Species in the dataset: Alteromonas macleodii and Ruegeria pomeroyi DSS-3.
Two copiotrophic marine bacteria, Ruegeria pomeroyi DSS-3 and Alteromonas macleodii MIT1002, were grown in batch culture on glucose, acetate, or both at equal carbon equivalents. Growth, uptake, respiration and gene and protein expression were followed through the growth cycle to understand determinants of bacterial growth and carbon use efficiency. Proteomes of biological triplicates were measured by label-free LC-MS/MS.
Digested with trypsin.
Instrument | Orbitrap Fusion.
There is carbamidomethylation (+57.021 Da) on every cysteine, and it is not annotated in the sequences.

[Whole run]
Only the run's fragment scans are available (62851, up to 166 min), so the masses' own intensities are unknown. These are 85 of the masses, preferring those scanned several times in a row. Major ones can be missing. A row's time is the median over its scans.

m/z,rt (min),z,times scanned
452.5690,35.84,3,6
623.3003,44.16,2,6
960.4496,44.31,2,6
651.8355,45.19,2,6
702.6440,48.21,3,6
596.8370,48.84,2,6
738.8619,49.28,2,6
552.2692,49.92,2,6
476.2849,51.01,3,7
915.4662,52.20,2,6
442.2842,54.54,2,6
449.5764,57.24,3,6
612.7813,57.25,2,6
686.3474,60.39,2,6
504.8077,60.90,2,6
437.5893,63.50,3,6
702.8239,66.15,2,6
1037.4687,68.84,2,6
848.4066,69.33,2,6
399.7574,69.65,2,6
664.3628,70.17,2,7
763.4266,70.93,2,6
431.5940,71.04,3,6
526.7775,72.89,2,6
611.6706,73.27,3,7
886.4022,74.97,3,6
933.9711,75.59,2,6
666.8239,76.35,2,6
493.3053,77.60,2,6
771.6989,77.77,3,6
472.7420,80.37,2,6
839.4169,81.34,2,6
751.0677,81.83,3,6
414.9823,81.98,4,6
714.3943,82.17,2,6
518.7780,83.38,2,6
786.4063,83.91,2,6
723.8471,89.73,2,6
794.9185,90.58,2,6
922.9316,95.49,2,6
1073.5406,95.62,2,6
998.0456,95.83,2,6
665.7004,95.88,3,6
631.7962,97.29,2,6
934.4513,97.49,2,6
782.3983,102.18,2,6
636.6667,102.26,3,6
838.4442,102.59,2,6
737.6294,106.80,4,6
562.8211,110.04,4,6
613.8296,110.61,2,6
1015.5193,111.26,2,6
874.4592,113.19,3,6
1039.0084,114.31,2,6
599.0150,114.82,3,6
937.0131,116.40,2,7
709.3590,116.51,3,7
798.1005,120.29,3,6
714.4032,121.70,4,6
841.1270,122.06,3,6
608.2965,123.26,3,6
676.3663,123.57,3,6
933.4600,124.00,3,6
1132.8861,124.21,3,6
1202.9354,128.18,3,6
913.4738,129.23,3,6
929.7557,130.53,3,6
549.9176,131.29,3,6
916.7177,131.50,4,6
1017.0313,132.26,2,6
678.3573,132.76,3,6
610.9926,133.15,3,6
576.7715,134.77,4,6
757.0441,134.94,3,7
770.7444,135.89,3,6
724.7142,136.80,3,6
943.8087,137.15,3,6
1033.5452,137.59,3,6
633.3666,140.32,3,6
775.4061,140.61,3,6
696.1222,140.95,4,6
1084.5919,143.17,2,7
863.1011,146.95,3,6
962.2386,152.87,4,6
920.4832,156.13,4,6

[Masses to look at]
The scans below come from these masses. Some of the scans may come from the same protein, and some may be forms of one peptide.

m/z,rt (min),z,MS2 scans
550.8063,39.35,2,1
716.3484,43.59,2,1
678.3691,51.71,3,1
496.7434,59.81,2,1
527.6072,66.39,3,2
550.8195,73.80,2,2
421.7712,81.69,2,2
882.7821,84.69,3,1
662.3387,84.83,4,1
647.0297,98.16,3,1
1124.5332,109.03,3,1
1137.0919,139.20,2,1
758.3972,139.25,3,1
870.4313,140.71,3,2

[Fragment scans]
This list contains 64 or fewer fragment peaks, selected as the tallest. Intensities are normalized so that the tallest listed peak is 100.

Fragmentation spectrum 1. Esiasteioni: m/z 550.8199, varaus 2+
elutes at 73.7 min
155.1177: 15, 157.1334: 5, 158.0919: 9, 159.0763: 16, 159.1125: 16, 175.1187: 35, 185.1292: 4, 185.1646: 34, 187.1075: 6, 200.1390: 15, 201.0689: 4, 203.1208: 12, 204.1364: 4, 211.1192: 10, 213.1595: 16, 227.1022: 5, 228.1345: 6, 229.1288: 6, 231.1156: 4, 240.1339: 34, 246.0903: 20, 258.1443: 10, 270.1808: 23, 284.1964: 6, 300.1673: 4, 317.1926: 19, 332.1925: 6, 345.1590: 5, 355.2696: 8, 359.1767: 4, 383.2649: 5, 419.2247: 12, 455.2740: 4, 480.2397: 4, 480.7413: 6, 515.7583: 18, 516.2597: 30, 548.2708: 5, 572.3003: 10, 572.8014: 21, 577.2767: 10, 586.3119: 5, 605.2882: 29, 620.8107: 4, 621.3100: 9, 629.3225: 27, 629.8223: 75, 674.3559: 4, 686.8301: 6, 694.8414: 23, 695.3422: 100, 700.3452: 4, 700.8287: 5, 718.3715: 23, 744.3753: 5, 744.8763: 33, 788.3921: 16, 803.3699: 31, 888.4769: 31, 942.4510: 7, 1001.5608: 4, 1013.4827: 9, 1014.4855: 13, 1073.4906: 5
Assigned peaks: 204.14 y_2+ +GK, 332.19 y_4+ +GA, 419.22 y_5+ +S, 548.27 y_6+ +E, 605.29 y_7+ +G, 718.37 y_8+ +I, 888.48 y_10+ +GL, 1001.56 y_11+ +L, 213.16 b_2+ +VL, 270.18 b_3+ +G, 383.26 b_4+ +L, 187.11 y_2-NH3+, 258.14 y_3-NH3+, 185.16 a_2+, 355.27 a_4+, 284.20 internal LGL
Ranking:
1) VLGLIGESGAGK	0.99

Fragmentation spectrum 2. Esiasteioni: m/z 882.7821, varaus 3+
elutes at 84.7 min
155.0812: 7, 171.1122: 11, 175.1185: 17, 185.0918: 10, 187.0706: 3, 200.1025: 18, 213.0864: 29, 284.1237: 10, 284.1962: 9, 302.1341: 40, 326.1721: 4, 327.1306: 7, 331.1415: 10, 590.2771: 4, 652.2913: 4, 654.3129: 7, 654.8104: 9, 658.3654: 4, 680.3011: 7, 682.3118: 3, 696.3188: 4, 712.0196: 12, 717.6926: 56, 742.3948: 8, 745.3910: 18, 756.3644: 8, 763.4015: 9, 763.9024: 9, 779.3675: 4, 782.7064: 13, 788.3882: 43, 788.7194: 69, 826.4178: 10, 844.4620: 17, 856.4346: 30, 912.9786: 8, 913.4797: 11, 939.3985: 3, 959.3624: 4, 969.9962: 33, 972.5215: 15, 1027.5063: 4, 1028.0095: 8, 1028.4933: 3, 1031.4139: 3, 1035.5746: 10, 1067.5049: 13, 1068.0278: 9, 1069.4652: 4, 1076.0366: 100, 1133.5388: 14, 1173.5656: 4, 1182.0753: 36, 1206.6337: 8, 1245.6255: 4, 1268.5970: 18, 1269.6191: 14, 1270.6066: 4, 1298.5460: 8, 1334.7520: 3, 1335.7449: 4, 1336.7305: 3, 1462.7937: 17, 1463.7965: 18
Assigned peaks: 175.12 y_1+ +R, 658.37 y_6+, 745.39 y_7+ +S, 844.46 y_8+ +V, 972.52 y_9+ +Q, 1206.63 y_11+ +PH, 763.40 y_13++ +RY, 856.43 y_15++ +GE, 912.98 y_16++ +I, 970.00 y_17++ +N, 1027.51 y_18++ +D, 1076.04 y_19++ +P, 1133.54 y_20++ +D, 1182.08 y_21++ +P, 788.39 y_21+++, 171.11 b_2+ +LG, 284.20 b_3+ +L, 1173.57 y_21-NH3++, 326.17 internal LPD, 327.13 internal PDN, 652.29 internal PDPDNI, 763.90 y_13++ isotope, 788.72 y_21+++ isotope, 913.48 y_16++ isotope, 1028.01 y_18++ isotope
Ranking:
1) LGLPDPDNIGERYPHQVSGGQLQR	0.99

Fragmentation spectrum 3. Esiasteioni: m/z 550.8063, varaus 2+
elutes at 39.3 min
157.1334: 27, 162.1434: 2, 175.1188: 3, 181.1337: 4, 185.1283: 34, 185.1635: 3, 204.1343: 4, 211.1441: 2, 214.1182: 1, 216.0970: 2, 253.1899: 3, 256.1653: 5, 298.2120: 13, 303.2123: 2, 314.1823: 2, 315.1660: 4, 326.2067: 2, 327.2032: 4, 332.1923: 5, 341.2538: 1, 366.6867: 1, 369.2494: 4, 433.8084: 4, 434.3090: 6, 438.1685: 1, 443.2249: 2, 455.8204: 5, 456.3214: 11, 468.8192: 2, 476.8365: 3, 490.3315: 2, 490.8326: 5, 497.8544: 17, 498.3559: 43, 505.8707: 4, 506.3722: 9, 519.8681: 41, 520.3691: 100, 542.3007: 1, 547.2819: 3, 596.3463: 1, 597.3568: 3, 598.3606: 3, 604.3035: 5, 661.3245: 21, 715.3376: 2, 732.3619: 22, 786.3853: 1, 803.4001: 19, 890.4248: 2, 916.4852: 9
Assigned peaks: 204.13 y_2+ +GK, 332.19 y_3+ +Q, 547.28 y_5+ +SQ, 604.30 y_6+ +G, 661.32 y_7+ +G, 732.36 y_8+ +A, 366.69 y_8++, 803.40 y_9+ +A, 916.49 y_10+ +L, 185.13 b_2+ +AI, 298.21 b_3+ +L, 369.25 b_4+ +A, 314.18 y_3-H2O+, 315.17 y_3-NH3+, 443.22 y_4-NH3+, 715.34 y_8-NH3+, 157.13 a_2+, 341.25 a_4+, 256.17 internal LAA
Ranking:
1) AILAAGGSQQGK	0.99

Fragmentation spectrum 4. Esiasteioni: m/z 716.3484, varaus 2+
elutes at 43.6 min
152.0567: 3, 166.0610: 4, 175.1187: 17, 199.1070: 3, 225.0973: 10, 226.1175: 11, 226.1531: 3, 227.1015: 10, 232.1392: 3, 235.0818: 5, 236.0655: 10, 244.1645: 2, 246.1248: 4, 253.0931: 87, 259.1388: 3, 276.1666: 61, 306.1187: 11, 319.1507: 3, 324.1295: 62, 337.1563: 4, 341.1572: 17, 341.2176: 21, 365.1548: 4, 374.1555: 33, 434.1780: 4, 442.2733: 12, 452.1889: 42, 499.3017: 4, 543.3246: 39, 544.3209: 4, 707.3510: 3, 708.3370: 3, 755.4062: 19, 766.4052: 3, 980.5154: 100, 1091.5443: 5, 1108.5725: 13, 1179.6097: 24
Assigned peaks: 175.12 y_1+ +R, 442.27 y_4+ +PGL, 543.32 y_5+ +T, 755.41 y_7+ +PD, 980.52 y_9+ +PQ, 1108.57 y_10+ +Q, 1179.61 y_11+ +A, 253.09 b_2+ +DH, 324.13 b_3+ +A, 452.19 b_4+ +Q, 1091.54 y_10-NH3+, 235.08 b_2-H2O+, 306.12 b_3-H2O+, 434.18 b_4-H2O+, 225.10 a_2+, 707.35 prec-H2O++, 199.11 internal TP, 226.12 internal QP
Ranking:
1) DHAQPQPDTPGLR	0.99

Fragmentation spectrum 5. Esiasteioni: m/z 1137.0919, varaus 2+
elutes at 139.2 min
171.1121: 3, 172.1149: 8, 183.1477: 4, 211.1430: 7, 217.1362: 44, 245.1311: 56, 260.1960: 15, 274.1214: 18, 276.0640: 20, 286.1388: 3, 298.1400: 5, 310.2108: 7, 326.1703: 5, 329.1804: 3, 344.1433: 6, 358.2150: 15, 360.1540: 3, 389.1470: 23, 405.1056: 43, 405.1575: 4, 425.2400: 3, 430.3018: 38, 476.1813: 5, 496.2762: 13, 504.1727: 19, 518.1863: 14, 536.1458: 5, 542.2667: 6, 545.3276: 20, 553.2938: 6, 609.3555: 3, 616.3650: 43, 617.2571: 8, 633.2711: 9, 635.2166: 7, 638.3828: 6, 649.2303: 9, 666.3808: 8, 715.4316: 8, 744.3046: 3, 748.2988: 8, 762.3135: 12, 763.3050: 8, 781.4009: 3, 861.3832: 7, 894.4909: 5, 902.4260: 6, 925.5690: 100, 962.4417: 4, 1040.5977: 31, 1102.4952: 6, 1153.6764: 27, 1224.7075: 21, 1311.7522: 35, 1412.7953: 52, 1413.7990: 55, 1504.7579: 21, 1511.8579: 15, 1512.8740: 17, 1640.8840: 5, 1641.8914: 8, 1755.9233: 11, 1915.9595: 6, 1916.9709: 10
Assigned peaks: 260.20 y_2+ +LK, 430.30 y_4+ +GI, 545.33 y_5+ +D, 616.37 y_6+ +A, 715.43 y_7+ +V, 925.57 y_9+ +PL, 1040.60 y_10+ +D, 1153.68 y_11+ +L, 1224.71 y_12+ +A, 1311.75 y_13+ +S, 1412.80 y_14+ +T, 1511.86 y_15+ +V, 1755.92 y_17+ +DE, 1915.96 y_18+ +C, 245.13 b_2+ +MI, 358.22 b_3+ +I, 633.27 b_5+ +CD, 762.31 b_6+ +E, 861.38 b_7+ +V, 744.30 b_6-H2O+, 1102.50 b_10-H2O+, 217.14 a_2+, 171.11 internal VA, 183.15 internal PL-CO, 211.14 internal PL, 274.12 internal IC, 276.06 internal CD, 286.14 internal VAD, 310.21 internal PLV, 326.17 internal LDP, 344.14 internal DEV, 389.15 internal ICD, 405.11 internal CDE, 425.24 internal DPLV, 496.28 internal PLVAD, 504.17 internal CDEV, 518.19 internal ICDE, 553.29 internal PLVADG, 1413.80 y_14+ isotope, 1512.87 y_15+ isotope, 1916.97 y_18+ isotope
Ranking:
1) MIICDEVTSALDPLVADGILK	0.99

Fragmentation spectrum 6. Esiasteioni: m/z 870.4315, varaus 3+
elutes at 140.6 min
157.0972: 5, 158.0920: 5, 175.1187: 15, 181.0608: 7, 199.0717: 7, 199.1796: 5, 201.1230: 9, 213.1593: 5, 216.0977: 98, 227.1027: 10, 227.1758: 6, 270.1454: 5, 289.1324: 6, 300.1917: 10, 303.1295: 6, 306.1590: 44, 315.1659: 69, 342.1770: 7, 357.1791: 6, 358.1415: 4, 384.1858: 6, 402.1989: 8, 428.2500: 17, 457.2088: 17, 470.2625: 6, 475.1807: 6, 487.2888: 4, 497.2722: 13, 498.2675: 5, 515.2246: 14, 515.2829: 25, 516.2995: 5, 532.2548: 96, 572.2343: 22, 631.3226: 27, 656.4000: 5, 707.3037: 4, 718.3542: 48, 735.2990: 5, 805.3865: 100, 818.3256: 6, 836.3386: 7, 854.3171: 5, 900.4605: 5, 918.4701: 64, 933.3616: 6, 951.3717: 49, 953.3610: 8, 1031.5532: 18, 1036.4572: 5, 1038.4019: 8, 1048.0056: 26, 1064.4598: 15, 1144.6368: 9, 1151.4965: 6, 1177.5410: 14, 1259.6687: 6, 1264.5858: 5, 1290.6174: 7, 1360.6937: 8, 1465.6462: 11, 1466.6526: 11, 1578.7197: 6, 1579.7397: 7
Assigned peaks: 175.12 y_1+ +R, 306.16 y_2+ +M, 532.25 y_4+ +PE, 631.32 y_5+ +V, 718.35 y_6+ +S, 805.39 y_7+ +S, 918.47 y_8+ +L, 1031.55 y_9+ +L, 1144.64 y_10+ +L, 1259.67 y_11+ +D, 1048.01 y_18++, 216.10 b_2+ +SQ, 315.17 b_3+ +V, 428.25 b_4+ +L, 515.28 b_5+ +S, 1465.65 b_13+, 1578.72 b_14+ +L, 158.09 y_1-NH3+, 289.13 y_2-NH3+, 515.22 y_4-NH3+, 900.46 y_8-H2O+, 199.07 b_2-NH3+, 497.27 b_5-H2O+, 487.29 a_5+, 199.18 internal LL-CO, 201.12 internal LS, 213.16 internal VL, 227.10 internal PE, 227.18 internal LL, 300.19 internal VLS, 358.14 internal PEM, 457.21 internal PPFD, 475.18 internal PFDD, 572.23 internal PPFDD, 735.30 internal PPFDDY, 1466.65 b_13+ isotope
Ranking:
1) SQVLSPPFDDYTDLLLSSVPEMR	0.99

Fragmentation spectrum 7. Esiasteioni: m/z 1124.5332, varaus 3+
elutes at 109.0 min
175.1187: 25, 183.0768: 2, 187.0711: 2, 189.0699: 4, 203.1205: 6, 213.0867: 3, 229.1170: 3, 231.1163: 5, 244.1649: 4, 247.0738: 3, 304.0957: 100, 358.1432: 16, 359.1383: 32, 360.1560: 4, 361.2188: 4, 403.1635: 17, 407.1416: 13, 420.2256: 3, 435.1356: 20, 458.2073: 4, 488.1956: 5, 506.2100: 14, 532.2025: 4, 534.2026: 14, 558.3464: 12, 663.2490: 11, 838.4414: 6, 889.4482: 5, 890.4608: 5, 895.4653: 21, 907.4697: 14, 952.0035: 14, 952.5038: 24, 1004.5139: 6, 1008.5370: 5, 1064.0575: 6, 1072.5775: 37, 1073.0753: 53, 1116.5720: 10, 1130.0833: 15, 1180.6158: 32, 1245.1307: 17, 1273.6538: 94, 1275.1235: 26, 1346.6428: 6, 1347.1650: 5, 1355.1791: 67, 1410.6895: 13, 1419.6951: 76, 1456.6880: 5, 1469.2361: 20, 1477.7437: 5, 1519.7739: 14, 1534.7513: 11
Assigned peaks: 175.12 y_1+ +R, 361.22 y_3+ +SV, 1519.77 y_13+, 838.44 y_14++ +R, 895.47 y_15++ +N, 952.00 y_16++ +I, 1008.54 y_17++ +I, 1072.58 y_18++ +Q, 1130.08 y_19++ +D, 1180.62 y_20++ +T, 1245.13 y_21++ +E, 1273.65 y_22++ +G, 1355.18 y_23++ +Y, 1419.70 y_24++ +E, 1469.24 y_25++ +V, 1534.75 y_26++ +M, 189.07 b_2+ +MG, 304.10 b_3+ +D, 435.14 b_4+ +M, 534.20 b_5+ +V, 663.25 b_6+ +E, 1064.06 y_18-NH3++, 1346.64 y_23-NH3++, 1410.69 y_24-H2O++, 407.14 a_4+, 506.21 a_5+, 187.07 internal GE, 203.12 internal MV-CO, 229.12 internal VE, 231.12 internal MV, 247.07 internal DM, 360.16 internal MVE, 403.16 internal GDMV, 952.50 y_16++ isotope, 1073.08 y_18++ isotope
Ranking:
1) MGDMVEYGETDQIINRPQEEYTQALVSVR	0.99

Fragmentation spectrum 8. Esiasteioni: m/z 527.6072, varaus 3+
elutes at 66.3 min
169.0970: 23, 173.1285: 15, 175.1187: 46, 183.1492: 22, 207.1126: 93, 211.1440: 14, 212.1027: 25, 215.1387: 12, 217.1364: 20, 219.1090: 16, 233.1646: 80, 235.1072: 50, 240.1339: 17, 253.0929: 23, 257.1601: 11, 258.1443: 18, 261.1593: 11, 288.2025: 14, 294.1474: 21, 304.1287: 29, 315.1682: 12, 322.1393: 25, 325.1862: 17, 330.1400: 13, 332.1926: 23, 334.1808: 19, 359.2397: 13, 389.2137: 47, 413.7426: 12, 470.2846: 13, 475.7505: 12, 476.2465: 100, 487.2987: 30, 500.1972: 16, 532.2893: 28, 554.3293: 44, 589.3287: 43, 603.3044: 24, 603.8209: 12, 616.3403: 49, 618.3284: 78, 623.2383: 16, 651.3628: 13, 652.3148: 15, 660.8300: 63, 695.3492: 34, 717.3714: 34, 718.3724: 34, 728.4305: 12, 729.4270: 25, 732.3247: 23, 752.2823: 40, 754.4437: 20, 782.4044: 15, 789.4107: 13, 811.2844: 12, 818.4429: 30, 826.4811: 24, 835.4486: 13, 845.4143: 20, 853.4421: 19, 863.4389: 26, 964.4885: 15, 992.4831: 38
Assigned peaks: 332.19 y_3+ +GQK, 389.21 y_4+ +G, 476.25 y_5+ +S, 589.33 y_6+ +L, 718.37 y_7+ +E, 789.41 y_8+ +A, 660.83 y_12++, 717.37 y_13++ +I, 261.16 b_2+ +FI, 532.29 b_4+ +DR, 695.35 b_5+ +Y, 863.44 b_7+ +PA, 992.48 b_8+ +E, 257.16 y_2-H2O+, 258.14 y_2-NH3+, 315.17 y_3-NH3+, 652.31 y_12-NH3++, 233.16 a_2+, 835.45 a_7+, 964.49 a_8+, 330.14 internal SGGQ
Ranking:
1) FIDRYPAELSGGQK	0.99
Likely also present: DHPGSEEPLEQAIR (3+, m/z 526.59): 175.12 y_1+, 253.09 b_2+, 288.20 y_2+, 359.24 y_3+, 487.30 y_4+, 616.34 y_5+, 623.24 b_6+, 729.43 y_6+, 752.28 b_7+, 826.48 y_7+

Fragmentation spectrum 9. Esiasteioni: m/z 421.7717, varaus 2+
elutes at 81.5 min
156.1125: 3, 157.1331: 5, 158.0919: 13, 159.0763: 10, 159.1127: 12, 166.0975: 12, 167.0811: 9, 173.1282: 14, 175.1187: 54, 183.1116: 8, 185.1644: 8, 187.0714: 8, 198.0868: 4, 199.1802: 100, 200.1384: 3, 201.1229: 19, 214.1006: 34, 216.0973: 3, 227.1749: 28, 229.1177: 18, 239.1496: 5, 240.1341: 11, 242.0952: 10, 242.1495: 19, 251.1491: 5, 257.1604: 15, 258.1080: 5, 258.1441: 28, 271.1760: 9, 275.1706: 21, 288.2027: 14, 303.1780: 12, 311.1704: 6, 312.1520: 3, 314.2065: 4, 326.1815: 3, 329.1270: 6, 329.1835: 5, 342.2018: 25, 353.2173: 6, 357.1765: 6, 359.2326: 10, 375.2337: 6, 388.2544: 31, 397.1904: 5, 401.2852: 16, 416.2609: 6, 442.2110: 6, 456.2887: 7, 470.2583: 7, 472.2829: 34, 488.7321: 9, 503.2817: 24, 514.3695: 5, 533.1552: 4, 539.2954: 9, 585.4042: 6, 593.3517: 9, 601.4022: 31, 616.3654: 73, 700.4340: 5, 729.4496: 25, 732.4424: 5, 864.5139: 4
Assigned peaks: 275.17 y_2+ +QK, 388.25 y_3+ +L, 503.28 y_4+ +D, 616.37 y_5+ +L, 729.45 y_6+ +L, 227.17 b_2+ +LL, 257.16 y_2-H2O+, 258.14 y_2-NH3+, 199.18 a_2+, 342.20 internal LLD, 357.18 internal DLQ, 470.26 internal LDLQ
Ranking:
1) LLLDLQK	0.99

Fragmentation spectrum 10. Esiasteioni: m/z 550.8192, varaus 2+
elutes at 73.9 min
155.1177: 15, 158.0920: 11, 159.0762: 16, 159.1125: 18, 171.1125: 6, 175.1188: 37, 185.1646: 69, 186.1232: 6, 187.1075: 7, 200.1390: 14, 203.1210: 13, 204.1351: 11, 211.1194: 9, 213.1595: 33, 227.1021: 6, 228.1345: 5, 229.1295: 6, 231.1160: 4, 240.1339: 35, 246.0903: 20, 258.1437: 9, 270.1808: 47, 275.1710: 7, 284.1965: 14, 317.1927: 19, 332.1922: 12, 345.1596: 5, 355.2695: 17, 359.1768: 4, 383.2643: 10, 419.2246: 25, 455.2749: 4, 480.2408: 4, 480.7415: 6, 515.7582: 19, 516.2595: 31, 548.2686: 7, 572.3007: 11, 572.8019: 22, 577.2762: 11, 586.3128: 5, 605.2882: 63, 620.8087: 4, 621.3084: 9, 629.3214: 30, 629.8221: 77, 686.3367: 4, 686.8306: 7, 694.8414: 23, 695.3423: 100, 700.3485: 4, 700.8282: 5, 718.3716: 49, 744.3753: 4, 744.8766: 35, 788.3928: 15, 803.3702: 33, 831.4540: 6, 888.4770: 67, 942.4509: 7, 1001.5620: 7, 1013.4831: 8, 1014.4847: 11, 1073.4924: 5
The same precursor as scan 1 and at about the same time. Shared peaks include scan 1's y_2+, y_4+, y_5+, y_6+, y_7+, y_8+, y_10+ and y_11+.
Assigned peaks: 204.14 y_2+ +GK, 275.17 y_3+ +A, 332.19 y_4+ +G, 419.22 y_5+ +S, 548.27 y_6+ +E, 605.29 y_7+ +G, 718.37 y_8+ +I, 831.45 y_9+ +L, 888.48 y_10+ +G, 1001.56 y_11+ +L, 213.16 b_2+ +VL, 270.18 b_3+ +G, 383.26 b_4+ +L, 186.12 y_2-H2O+, 187.11 y_2-NH3+, 258.14 y_3-NH3+, 185.16 a_2+, 355.27 a_4+, 284.20 internal LGL
Ranking:
1) VLGLIGESGAGK	0.99

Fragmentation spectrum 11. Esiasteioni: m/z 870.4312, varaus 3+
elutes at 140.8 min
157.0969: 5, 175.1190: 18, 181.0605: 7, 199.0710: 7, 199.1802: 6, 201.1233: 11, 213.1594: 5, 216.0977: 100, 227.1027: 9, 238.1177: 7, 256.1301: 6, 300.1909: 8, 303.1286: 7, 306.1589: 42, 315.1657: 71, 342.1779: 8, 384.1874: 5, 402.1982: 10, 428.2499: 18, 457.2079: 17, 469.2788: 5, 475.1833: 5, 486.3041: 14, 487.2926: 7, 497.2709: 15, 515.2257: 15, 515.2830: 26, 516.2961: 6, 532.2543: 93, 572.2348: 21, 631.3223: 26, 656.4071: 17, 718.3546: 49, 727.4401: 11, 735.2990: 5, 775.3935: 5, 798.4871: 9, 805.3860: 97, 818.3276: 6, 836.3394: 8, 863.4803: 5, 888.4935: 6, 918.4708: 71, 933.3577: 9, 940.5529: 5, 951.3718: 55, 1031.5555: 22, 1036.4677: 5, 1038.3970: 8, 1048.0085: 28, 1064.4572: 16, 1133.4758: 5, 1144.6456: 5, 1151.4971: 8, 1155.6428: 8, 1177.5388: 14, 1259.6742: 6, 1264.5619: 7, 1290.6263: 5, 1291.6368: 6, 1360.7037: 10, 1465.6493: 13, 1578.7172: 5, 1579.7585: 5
Same precursor as scan 6 and at about the same time. The peaks in common include scan 6's y_5+, y_6+, y_7+, y_8+, y_9+, y_10+, y_11+ and y_18++.
Assigned peaks: 175.12 y_1+ +R, 306.16 y_2+ +M, 532.25 y_4+ +PE, 631.32 y_5+ +V, 718.35 y_6+ +S, 805.39 y_7+ +S, 918.47 y_8+ +L, 1031.56 y_9+ +L, 1144.65 y_10+ +L, 1259.67 y_11+ +D, 1360.70 y_12+ +T, 1048.01 y_18++, 216.10 b_2+ +SQ, 315.17 b_3+ +V, 428.25 b_4+ +L, 515.28 b_5+ +S, 1465.65 b_13+, 1578.72 b_14+ +L, 515.23 y_4-NH3+, 199.07 b_2-NH3+, 497.27 b_5-H2O+, 201.12 internal LS, 213.16 internal VL, 227.10 internal PE, 300.19 internal VLS, 342.18 internal PPF, 457.21 internal PPFD, 475.18 internal PFDD, 572.23 internal PPFDD, 735.30 internal PPFDDY
Ranking:
1) SQVLSPPFDDYTDLLLSSVPEMR	0.99

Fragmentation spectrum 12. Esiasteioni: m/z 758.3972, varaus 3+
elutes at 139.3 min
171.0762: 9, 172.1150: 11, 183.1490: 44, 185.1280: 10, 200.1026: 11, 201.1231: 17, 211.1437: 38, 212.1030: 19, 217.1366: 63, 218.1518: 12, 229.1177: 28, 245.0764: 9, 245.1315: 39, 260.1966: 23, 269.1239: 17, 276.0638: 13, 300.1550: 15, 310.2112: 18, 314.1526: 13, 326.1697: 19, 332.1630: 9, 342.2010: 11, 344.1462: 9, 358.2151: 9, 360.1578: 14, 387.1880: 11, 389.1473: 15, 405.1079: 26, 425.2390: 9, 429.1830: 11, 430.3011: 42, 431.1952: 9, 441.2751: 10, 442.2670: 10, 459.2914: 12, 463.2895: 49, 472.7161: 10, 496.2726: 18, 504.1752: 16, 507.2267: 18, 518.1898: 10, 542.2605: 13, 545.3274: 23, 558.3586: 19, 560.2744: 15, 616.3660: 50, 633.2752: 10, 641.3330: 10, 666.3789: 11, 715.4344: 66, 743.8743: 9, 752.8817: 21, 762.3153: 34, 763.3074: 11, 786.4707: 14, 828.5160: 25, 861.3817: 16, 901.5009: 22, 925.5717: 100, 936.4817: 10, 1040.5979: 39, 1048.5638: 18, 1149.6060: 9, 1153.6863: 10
The same neutral mass as scan 5, in a different charge state and at about the same time. Recurring here: that scan's y_2+, y_4+, y_5+, y_6+, y_7+, y_9+, y_10+ and y_11+.
Assigned peaks: 260.20 y_2+ +LK, 430.30 y_4+ +GI, 545.33 y_5+ +D, 616.37 y_6+ +A, 715.43 y_7+ +V, 828.52 y_8+ +L, 925.57 y_9+ +P, 463.29 y_9++, 1040.60 y_10+ +D, 1153.69 y_11+ +L, 245.13 b_2+ +MI, 358.22 b_3+ +I, 633.28 b_5+ +CD, 762.32 b_6+ +E, 861.38 b_7+ +V, 217.14 a_2+, 183.15 internal PL-CO, 185.13 internal AL, 201.12 internal VT, 211.14 internal PL, 229.12 internal EV, 245.08 internal DE, 276.06 internal CD, 300.16 internal ALD, 310.21 internal PLV, 326.17 internal LDP, 344.15 internal DEV, 387.19 internal SALD, 389.15 internal ICD, 405.11 internal CDE, 425.24 internal DPLV, 496.27 internal PLVAD, 504.18 internal CDEV, 518.19 internal ICDE
Ranking:
1) MIICDEVTSALDPLVADGILK	0.99

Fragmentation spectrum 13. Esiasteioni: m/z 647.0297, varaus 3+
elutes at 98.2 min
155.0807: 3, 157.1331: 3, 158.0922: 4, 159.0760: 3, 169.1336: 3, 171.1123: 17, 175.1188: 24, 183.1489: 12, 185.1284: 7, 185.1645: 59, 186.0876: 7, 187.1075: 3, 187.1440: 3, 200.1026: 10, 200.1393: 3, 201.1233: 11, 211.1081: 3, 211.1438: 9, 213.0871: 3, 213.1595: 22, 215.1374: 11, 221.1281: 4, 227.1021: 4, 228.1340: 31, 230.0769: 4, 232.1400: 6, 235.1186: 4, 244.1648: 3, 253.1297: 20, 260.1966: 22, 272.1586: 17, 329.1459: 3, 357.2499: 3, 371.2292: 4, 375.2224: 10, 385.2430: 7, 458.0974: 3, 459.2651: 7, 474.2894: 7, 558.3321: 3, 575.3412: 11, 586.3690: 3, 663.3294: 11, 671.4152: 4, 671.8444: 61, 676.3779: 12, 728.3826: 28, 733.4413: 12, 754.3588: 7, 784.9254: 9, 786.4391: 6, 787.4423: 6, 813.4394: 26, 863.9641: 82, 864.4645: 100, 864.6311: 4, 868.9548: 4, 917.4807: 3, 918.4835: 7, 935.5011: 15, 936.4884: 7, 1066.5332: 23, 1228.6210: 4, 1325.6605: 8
Assigned peaks: 175.12 y_1+ +R, 232.14 y_2+ +G, 671.84 y_12++, 728.38 y_13++ +L, 784.93 y_14++ +L, 813.44 y_15++ +G, 863.96 y_16++ +T, 213.16 b_2+ +VI, 371.23 b_4+ +TG, 158.09 y_1-NH3+, 1325.66 y_12-NH3+, 663.33 y_12-NH3++, 558.33 b_11-H2O++, 185.16 a_2+, 159.08 internal TG, 171.11 internal GL, 183.15 internal LP-CO, 187.14 internal IT-CO, 200.14 internal IN-CO, 211.14 internal LP, 215.14 internal IT, 228.13 internal IN, 272.16 internal ITG, 385.24 internal ITGL, 864.46 y_16++ isotope
Ranking:
1) VITGLLPPREGEINFAGR	0.90

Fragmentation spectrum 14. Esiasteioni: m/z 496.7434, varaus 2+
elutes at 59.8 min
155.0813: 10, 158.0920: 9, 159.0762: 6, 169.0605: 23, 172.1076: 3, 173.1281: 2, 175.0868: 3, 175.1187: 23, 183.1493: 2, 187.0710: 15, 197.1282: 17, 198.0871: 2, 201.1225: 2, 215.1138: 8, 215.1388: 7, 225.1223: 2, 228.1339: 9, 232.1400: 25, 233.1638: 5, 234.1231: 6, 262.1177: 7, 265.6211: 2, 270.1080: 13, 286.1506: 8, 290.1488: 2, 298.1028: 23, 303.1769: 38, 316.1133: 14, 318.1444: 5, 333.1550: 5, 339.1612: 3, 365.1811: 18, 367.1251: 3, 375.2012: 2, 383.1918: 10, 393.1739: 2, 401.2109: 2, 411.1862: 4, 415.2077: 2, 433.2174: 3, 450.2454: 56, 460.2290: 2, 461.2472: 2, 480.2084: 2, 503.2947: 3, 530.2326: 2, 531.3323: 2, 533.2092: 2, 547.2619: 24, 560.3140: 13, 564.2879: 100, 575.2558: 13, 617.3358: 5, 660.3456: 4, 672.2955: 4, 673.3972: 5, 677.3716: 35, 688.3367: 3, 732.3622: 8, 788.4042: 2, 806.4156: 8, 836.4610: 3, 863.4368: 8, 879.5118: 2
Assigned peaks: 175.12 y_1+ +R, 232.14 y_2+ +G, 303.18 y_3+ +A, 450.25 y_4+ +F, 564.29 y_5+ +N, 677.37 y_6+ +I, 806.42 y_7+ +E, 863.44 y_8+ +G, 187.07 b_2+ +EG, 316.11 b_3+ +E, 158.09 y_1-NH3+, 215.11 y_2-NH3+, 286.15 y_3-NH3+, 433.22 y_4-NH3+, 547.26 y_5-NH3+, 660.35 y_6-NH3+, 788.40 y_7-H2O+, 169.06 b_2-H2O+, 298.10 b_3-H2O+, 411.19 b_4-H2O+, 672.30 b_6-H2O+, 159.08 a_2+, 228.13 internal IN, 234.12 internal NF-CO, 262.12 internal NF, 333.16 internal NFA, 375.20 internal INF
Ranking:
1) EGEINFAGR	0.99

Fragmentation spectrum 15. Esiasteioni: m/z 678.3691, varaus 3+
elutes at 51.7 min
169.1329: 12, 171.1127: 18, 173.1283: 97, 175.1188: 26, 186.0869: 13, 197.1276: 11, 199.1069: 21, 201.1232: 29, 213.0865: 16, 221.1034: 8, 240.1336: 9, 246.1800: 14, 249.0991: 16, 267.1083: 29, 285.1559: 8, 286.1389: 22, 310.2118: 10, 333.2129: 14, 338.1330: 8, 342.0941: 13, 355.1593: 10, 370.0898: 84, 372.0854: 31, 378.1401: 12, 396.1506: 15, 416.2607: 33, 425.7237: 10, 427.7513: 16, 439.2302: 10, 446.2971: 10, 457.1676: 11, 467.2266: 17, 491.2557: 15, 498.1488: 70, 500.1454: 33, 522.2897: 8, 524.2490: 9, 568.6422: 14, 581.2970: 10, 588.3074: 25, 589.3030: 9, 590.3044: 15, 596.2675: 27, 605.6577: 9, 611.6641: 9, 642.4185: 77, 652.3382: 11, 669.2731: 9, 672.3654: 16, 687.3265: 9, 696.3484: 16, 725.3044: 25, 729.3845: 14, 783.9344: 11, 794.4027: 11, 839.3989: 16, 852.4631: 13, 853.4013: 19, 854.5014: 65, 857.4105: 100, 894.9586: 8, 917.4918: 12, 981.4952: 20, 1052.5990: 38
Assigned peaks: 246.18 y_2+ +VK, 333.21 y_3+ +S, 446.30 y_4+ +L, 642.42 y_6+ +PV, 854.50 y_8+ +PD, 427.75 y_8++, 1052.60 y_10+ +PT, 783.93 y_14++, 852.46 y_15++ +H, 611.66 y_16+++ +E, 201.12 b_2+ +SI, 467.23 b_4+ +EH, 596.27 b_5+ +E, 725.30 b_6+ +E, 853.40 b_7+ +K, 981.50 b_8+ +K, 491.26 b_8++, 590.30 b_10++ +PT, 696.35 b_12++ +PD, 794.40 b_14++ +PV, 581.30 b_10-H2O++, 687.33 b_12-H2O++, 173.13 a_2+, 439.23 a_4+, 672.37 prec-H2O+++, 169.13 internal PV-CO, 171.11 internal PT-CO, 197.13 internal PV, 199.11 internal PT, 213.09 internal PD, 249.10 internal EH-H2O, 267.11 internal EH, 310.21 internal PVL, 378.14 internal EHE-H2O, 396.15 internal EHE, 522.29 internal PDPVL, 524.25 internal HEEK
Ranking:
1) SIEHEEKKPTPDPVLSVK	0.99

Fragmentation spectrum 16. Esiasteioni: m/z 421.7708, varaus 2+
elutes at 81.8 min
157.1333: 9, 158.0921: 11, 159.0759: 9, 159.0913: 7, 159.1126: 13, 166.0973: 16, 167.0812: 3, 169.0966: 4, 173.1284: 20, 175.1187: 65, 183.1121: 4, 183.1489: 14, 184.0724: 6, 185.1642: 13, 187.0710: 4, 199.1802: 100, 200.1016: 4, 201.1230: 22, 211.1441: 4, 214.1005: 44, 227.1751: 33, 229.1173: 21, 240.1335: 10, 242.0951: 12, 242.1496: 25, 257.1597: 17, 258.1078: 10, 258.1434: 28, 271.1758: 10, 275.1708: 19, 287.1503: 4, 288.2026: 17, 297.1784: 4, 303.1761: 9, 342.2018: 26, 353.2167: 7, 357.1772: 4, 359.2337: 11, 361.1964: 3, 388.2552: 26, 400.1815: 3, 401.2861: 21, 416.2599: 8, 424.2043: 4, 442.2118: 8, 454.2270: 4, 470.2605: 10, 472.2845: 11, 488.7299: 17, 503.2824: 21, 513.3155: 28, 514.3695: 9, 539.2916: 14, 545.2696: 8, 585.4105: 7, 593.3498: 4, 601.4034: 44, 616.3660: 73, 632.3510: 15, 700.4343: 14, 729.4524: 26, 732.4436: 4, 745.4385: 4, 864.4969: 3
The same precursor as scan 9 and at about the same time. The peaks in common include scan 9's b_2+, y_2+, y_3+, y_4+, y_5+ and y_6+.
Assigned peaks: 275.17 y_2+ +QK, 388.26 y_3+ +L, 503.28 y_4+ +D, 616.37 y_5+ +L, 729.45 y_6+ +L, 227.18 b_2+ +LL, 257.16 y_2-H2O+, 258.14 y_2-NH3+, 199.18 a_2+, 342.20 internal LLD, 357.18 internal DLQ, 470.26 internal LDLQ
Ranking:
1) LLLDLQK	0.99

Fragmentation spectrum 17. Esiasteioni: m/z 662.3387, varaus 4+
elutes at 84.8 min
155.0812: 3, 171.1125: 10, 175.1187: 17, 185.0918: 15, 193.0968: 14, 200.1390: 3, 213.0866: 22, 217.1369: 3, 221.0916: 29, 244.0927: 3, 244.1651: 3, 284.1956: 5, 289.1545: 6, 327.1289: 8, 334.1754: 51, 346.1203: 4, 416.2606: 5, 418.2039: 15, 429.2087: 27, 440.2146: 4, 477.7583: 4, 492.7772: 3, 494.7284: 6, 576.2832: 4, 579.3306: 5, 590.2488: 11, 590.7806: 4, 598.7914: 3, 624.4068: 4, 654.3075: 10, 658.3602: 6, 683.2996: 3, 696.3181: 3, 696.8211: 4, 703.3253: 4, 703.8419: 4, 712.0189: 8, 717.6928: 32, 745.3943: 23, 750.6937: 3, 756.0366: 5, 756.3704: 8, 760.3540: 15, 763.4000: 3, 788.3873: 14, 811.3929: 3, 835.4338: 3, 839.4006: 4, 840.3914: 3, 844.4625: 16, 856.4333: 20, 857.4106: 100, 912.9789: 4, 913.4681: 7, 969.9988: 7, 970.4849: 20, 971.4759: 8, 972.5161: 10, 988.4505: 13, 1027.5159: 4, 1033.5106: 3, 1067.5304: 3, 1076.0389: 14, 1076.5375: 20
Same neutral mass as scan 2, in a different charge state and at about the same time. Shared peaks include that scan's y_9+, y_13++, y_15++, y_16++, y_17++, y_18++, y_19++ and y_21+++.
Assigned peaks: 175.12 y_1+ +R, 416.26 y_3+ +LQ, 658.36 y_6+ +GGQ, 745.39 y_7+ +S, 844.46 y_8+ +V, 972.52 y_9+ +Q, 763.40 y_13++, 856.43 y_15++ +GE, 912.98 y_16++ +I, 970.00 y_17++ +N, 1027.52 y_18++ +D, 1076.04 y_19++ +P, 717.69 y_19+++, 756.04 y_20+++ +D, 788.39 y_21+++ +P, 171.11 b_2+ +LG, 284.20 b_3+ +L, 477.76 y_9-H2O++, 1067.53 y_19-NH3++, 327.13 internal PDN, 440.21 internal PDNI, 756.37 y_20+++ isotope, 1076.54 y_19++ isotope
Ranking:
1) LGLPDPDNIGERYPHQVSGGQLQR	0.99
Likely also present: GYIMPGLGDAGDR (2+, m/z 661.31): 221.09 b_2+, 334.18 b_3+, 418.20 y_4+, 590.25 y_6+, 760.35 y_8+, 857.41 y_9+, 988.45 y_10+

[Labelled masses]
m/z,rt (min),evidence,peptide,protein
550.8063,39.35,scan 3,AILAAGGSQQGK,Glyoxalase family protein (Q5LQA9)
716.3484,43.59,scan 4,DHAQPQPDTPGLR,Glyoxalase family protein (Q5LQA9)
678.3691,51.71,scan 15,SIEHEEKKPTPDPVLSVK,"Peptide/nickel/opine uptake family ABC transporter, ATP-binding protein (Q5LP52)"
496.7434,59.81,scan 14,EGEINFAGR,"Peptide/nickel/opine uptake family ABC transporter, ATP-binding protein (Q5LP52)"
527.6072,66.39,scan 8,FIDRYPAELSGGQK,"Peptide/nickel/opine uptake family ABC transporter, ATP-binding protein (Q5LP52)"
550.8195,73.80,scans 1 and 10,VLGLIGESGAGK,"Peptide/nickel/opine uptake family ABC transporter, ATP-binding protein (Q5LP52)"
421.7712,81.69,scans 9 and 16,LLLDLQK,"Peptide/nickel/opine uptake family ABC transporter, ATP-binding protein (Q5LP52)"
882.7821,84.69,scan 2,LGLPDPDNIGERYPHQVSGGQLQR,"Peptide/nickel/opine uptake family ABC transporter, ATP-binding protein (Q5LP52)"
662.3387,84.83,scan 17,LGLPDPDNIGERYPHQVSGGQLQR,"Peptide/nickel/opine uptake family ABC transporter, ATP-binding protein (Q5LP52)"
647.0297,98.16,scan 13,VITGLLPPREGEINFAGR,"Peptide/nickel/opine uptake family ABC transporter, ATP-binding protein (Q5LP52)"
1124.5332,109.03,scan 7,MGDMVEYGETDQIINRPQEEYTQALVSVR,"Peptide/nickel/opine uptake family ABC transporter, ATP-binding protein (Q5LP52)"
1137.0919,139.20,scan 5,MIICDEVTSALDPLVADGILK,"Peptide/nickel/opine uptake family ABC transporter, ATP-binding protein (Q5LP52)"
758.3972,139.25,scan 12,MIICDEVTSALDPLVADGILK,"Peptide/nickel/opine uptake family ABC transporter, ATP-binding protein (Q5LP52)"
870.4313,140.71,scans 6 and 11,SQVLSPPFDDYTDLLLSSVPEMR,"Peptide/nickel/opine uptake family ABC transporter, ATP-binding protein (Q5LP52)"

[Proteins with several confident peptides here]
- Scans 1, 2, 5, 6, 7, 8, 9, 10, 11, 12, 13, 14, 15, 16 and 17: 10 peptides of Peptide/nickel/opine uptake family ABC transporter, ATP-binding protein (SPO2998, Q5LP52). These scans cover residues 42-53, 145-168, 236-282, 325-342, 412-425, 440-467 and 505-527 of its 545 residues.
- Scans 3 and 4: 2 peptides of Glyoxalase family protein (SPO2584, Q5LQA9). These scans cover residues 76-88 and 103-114 of its 143 residues.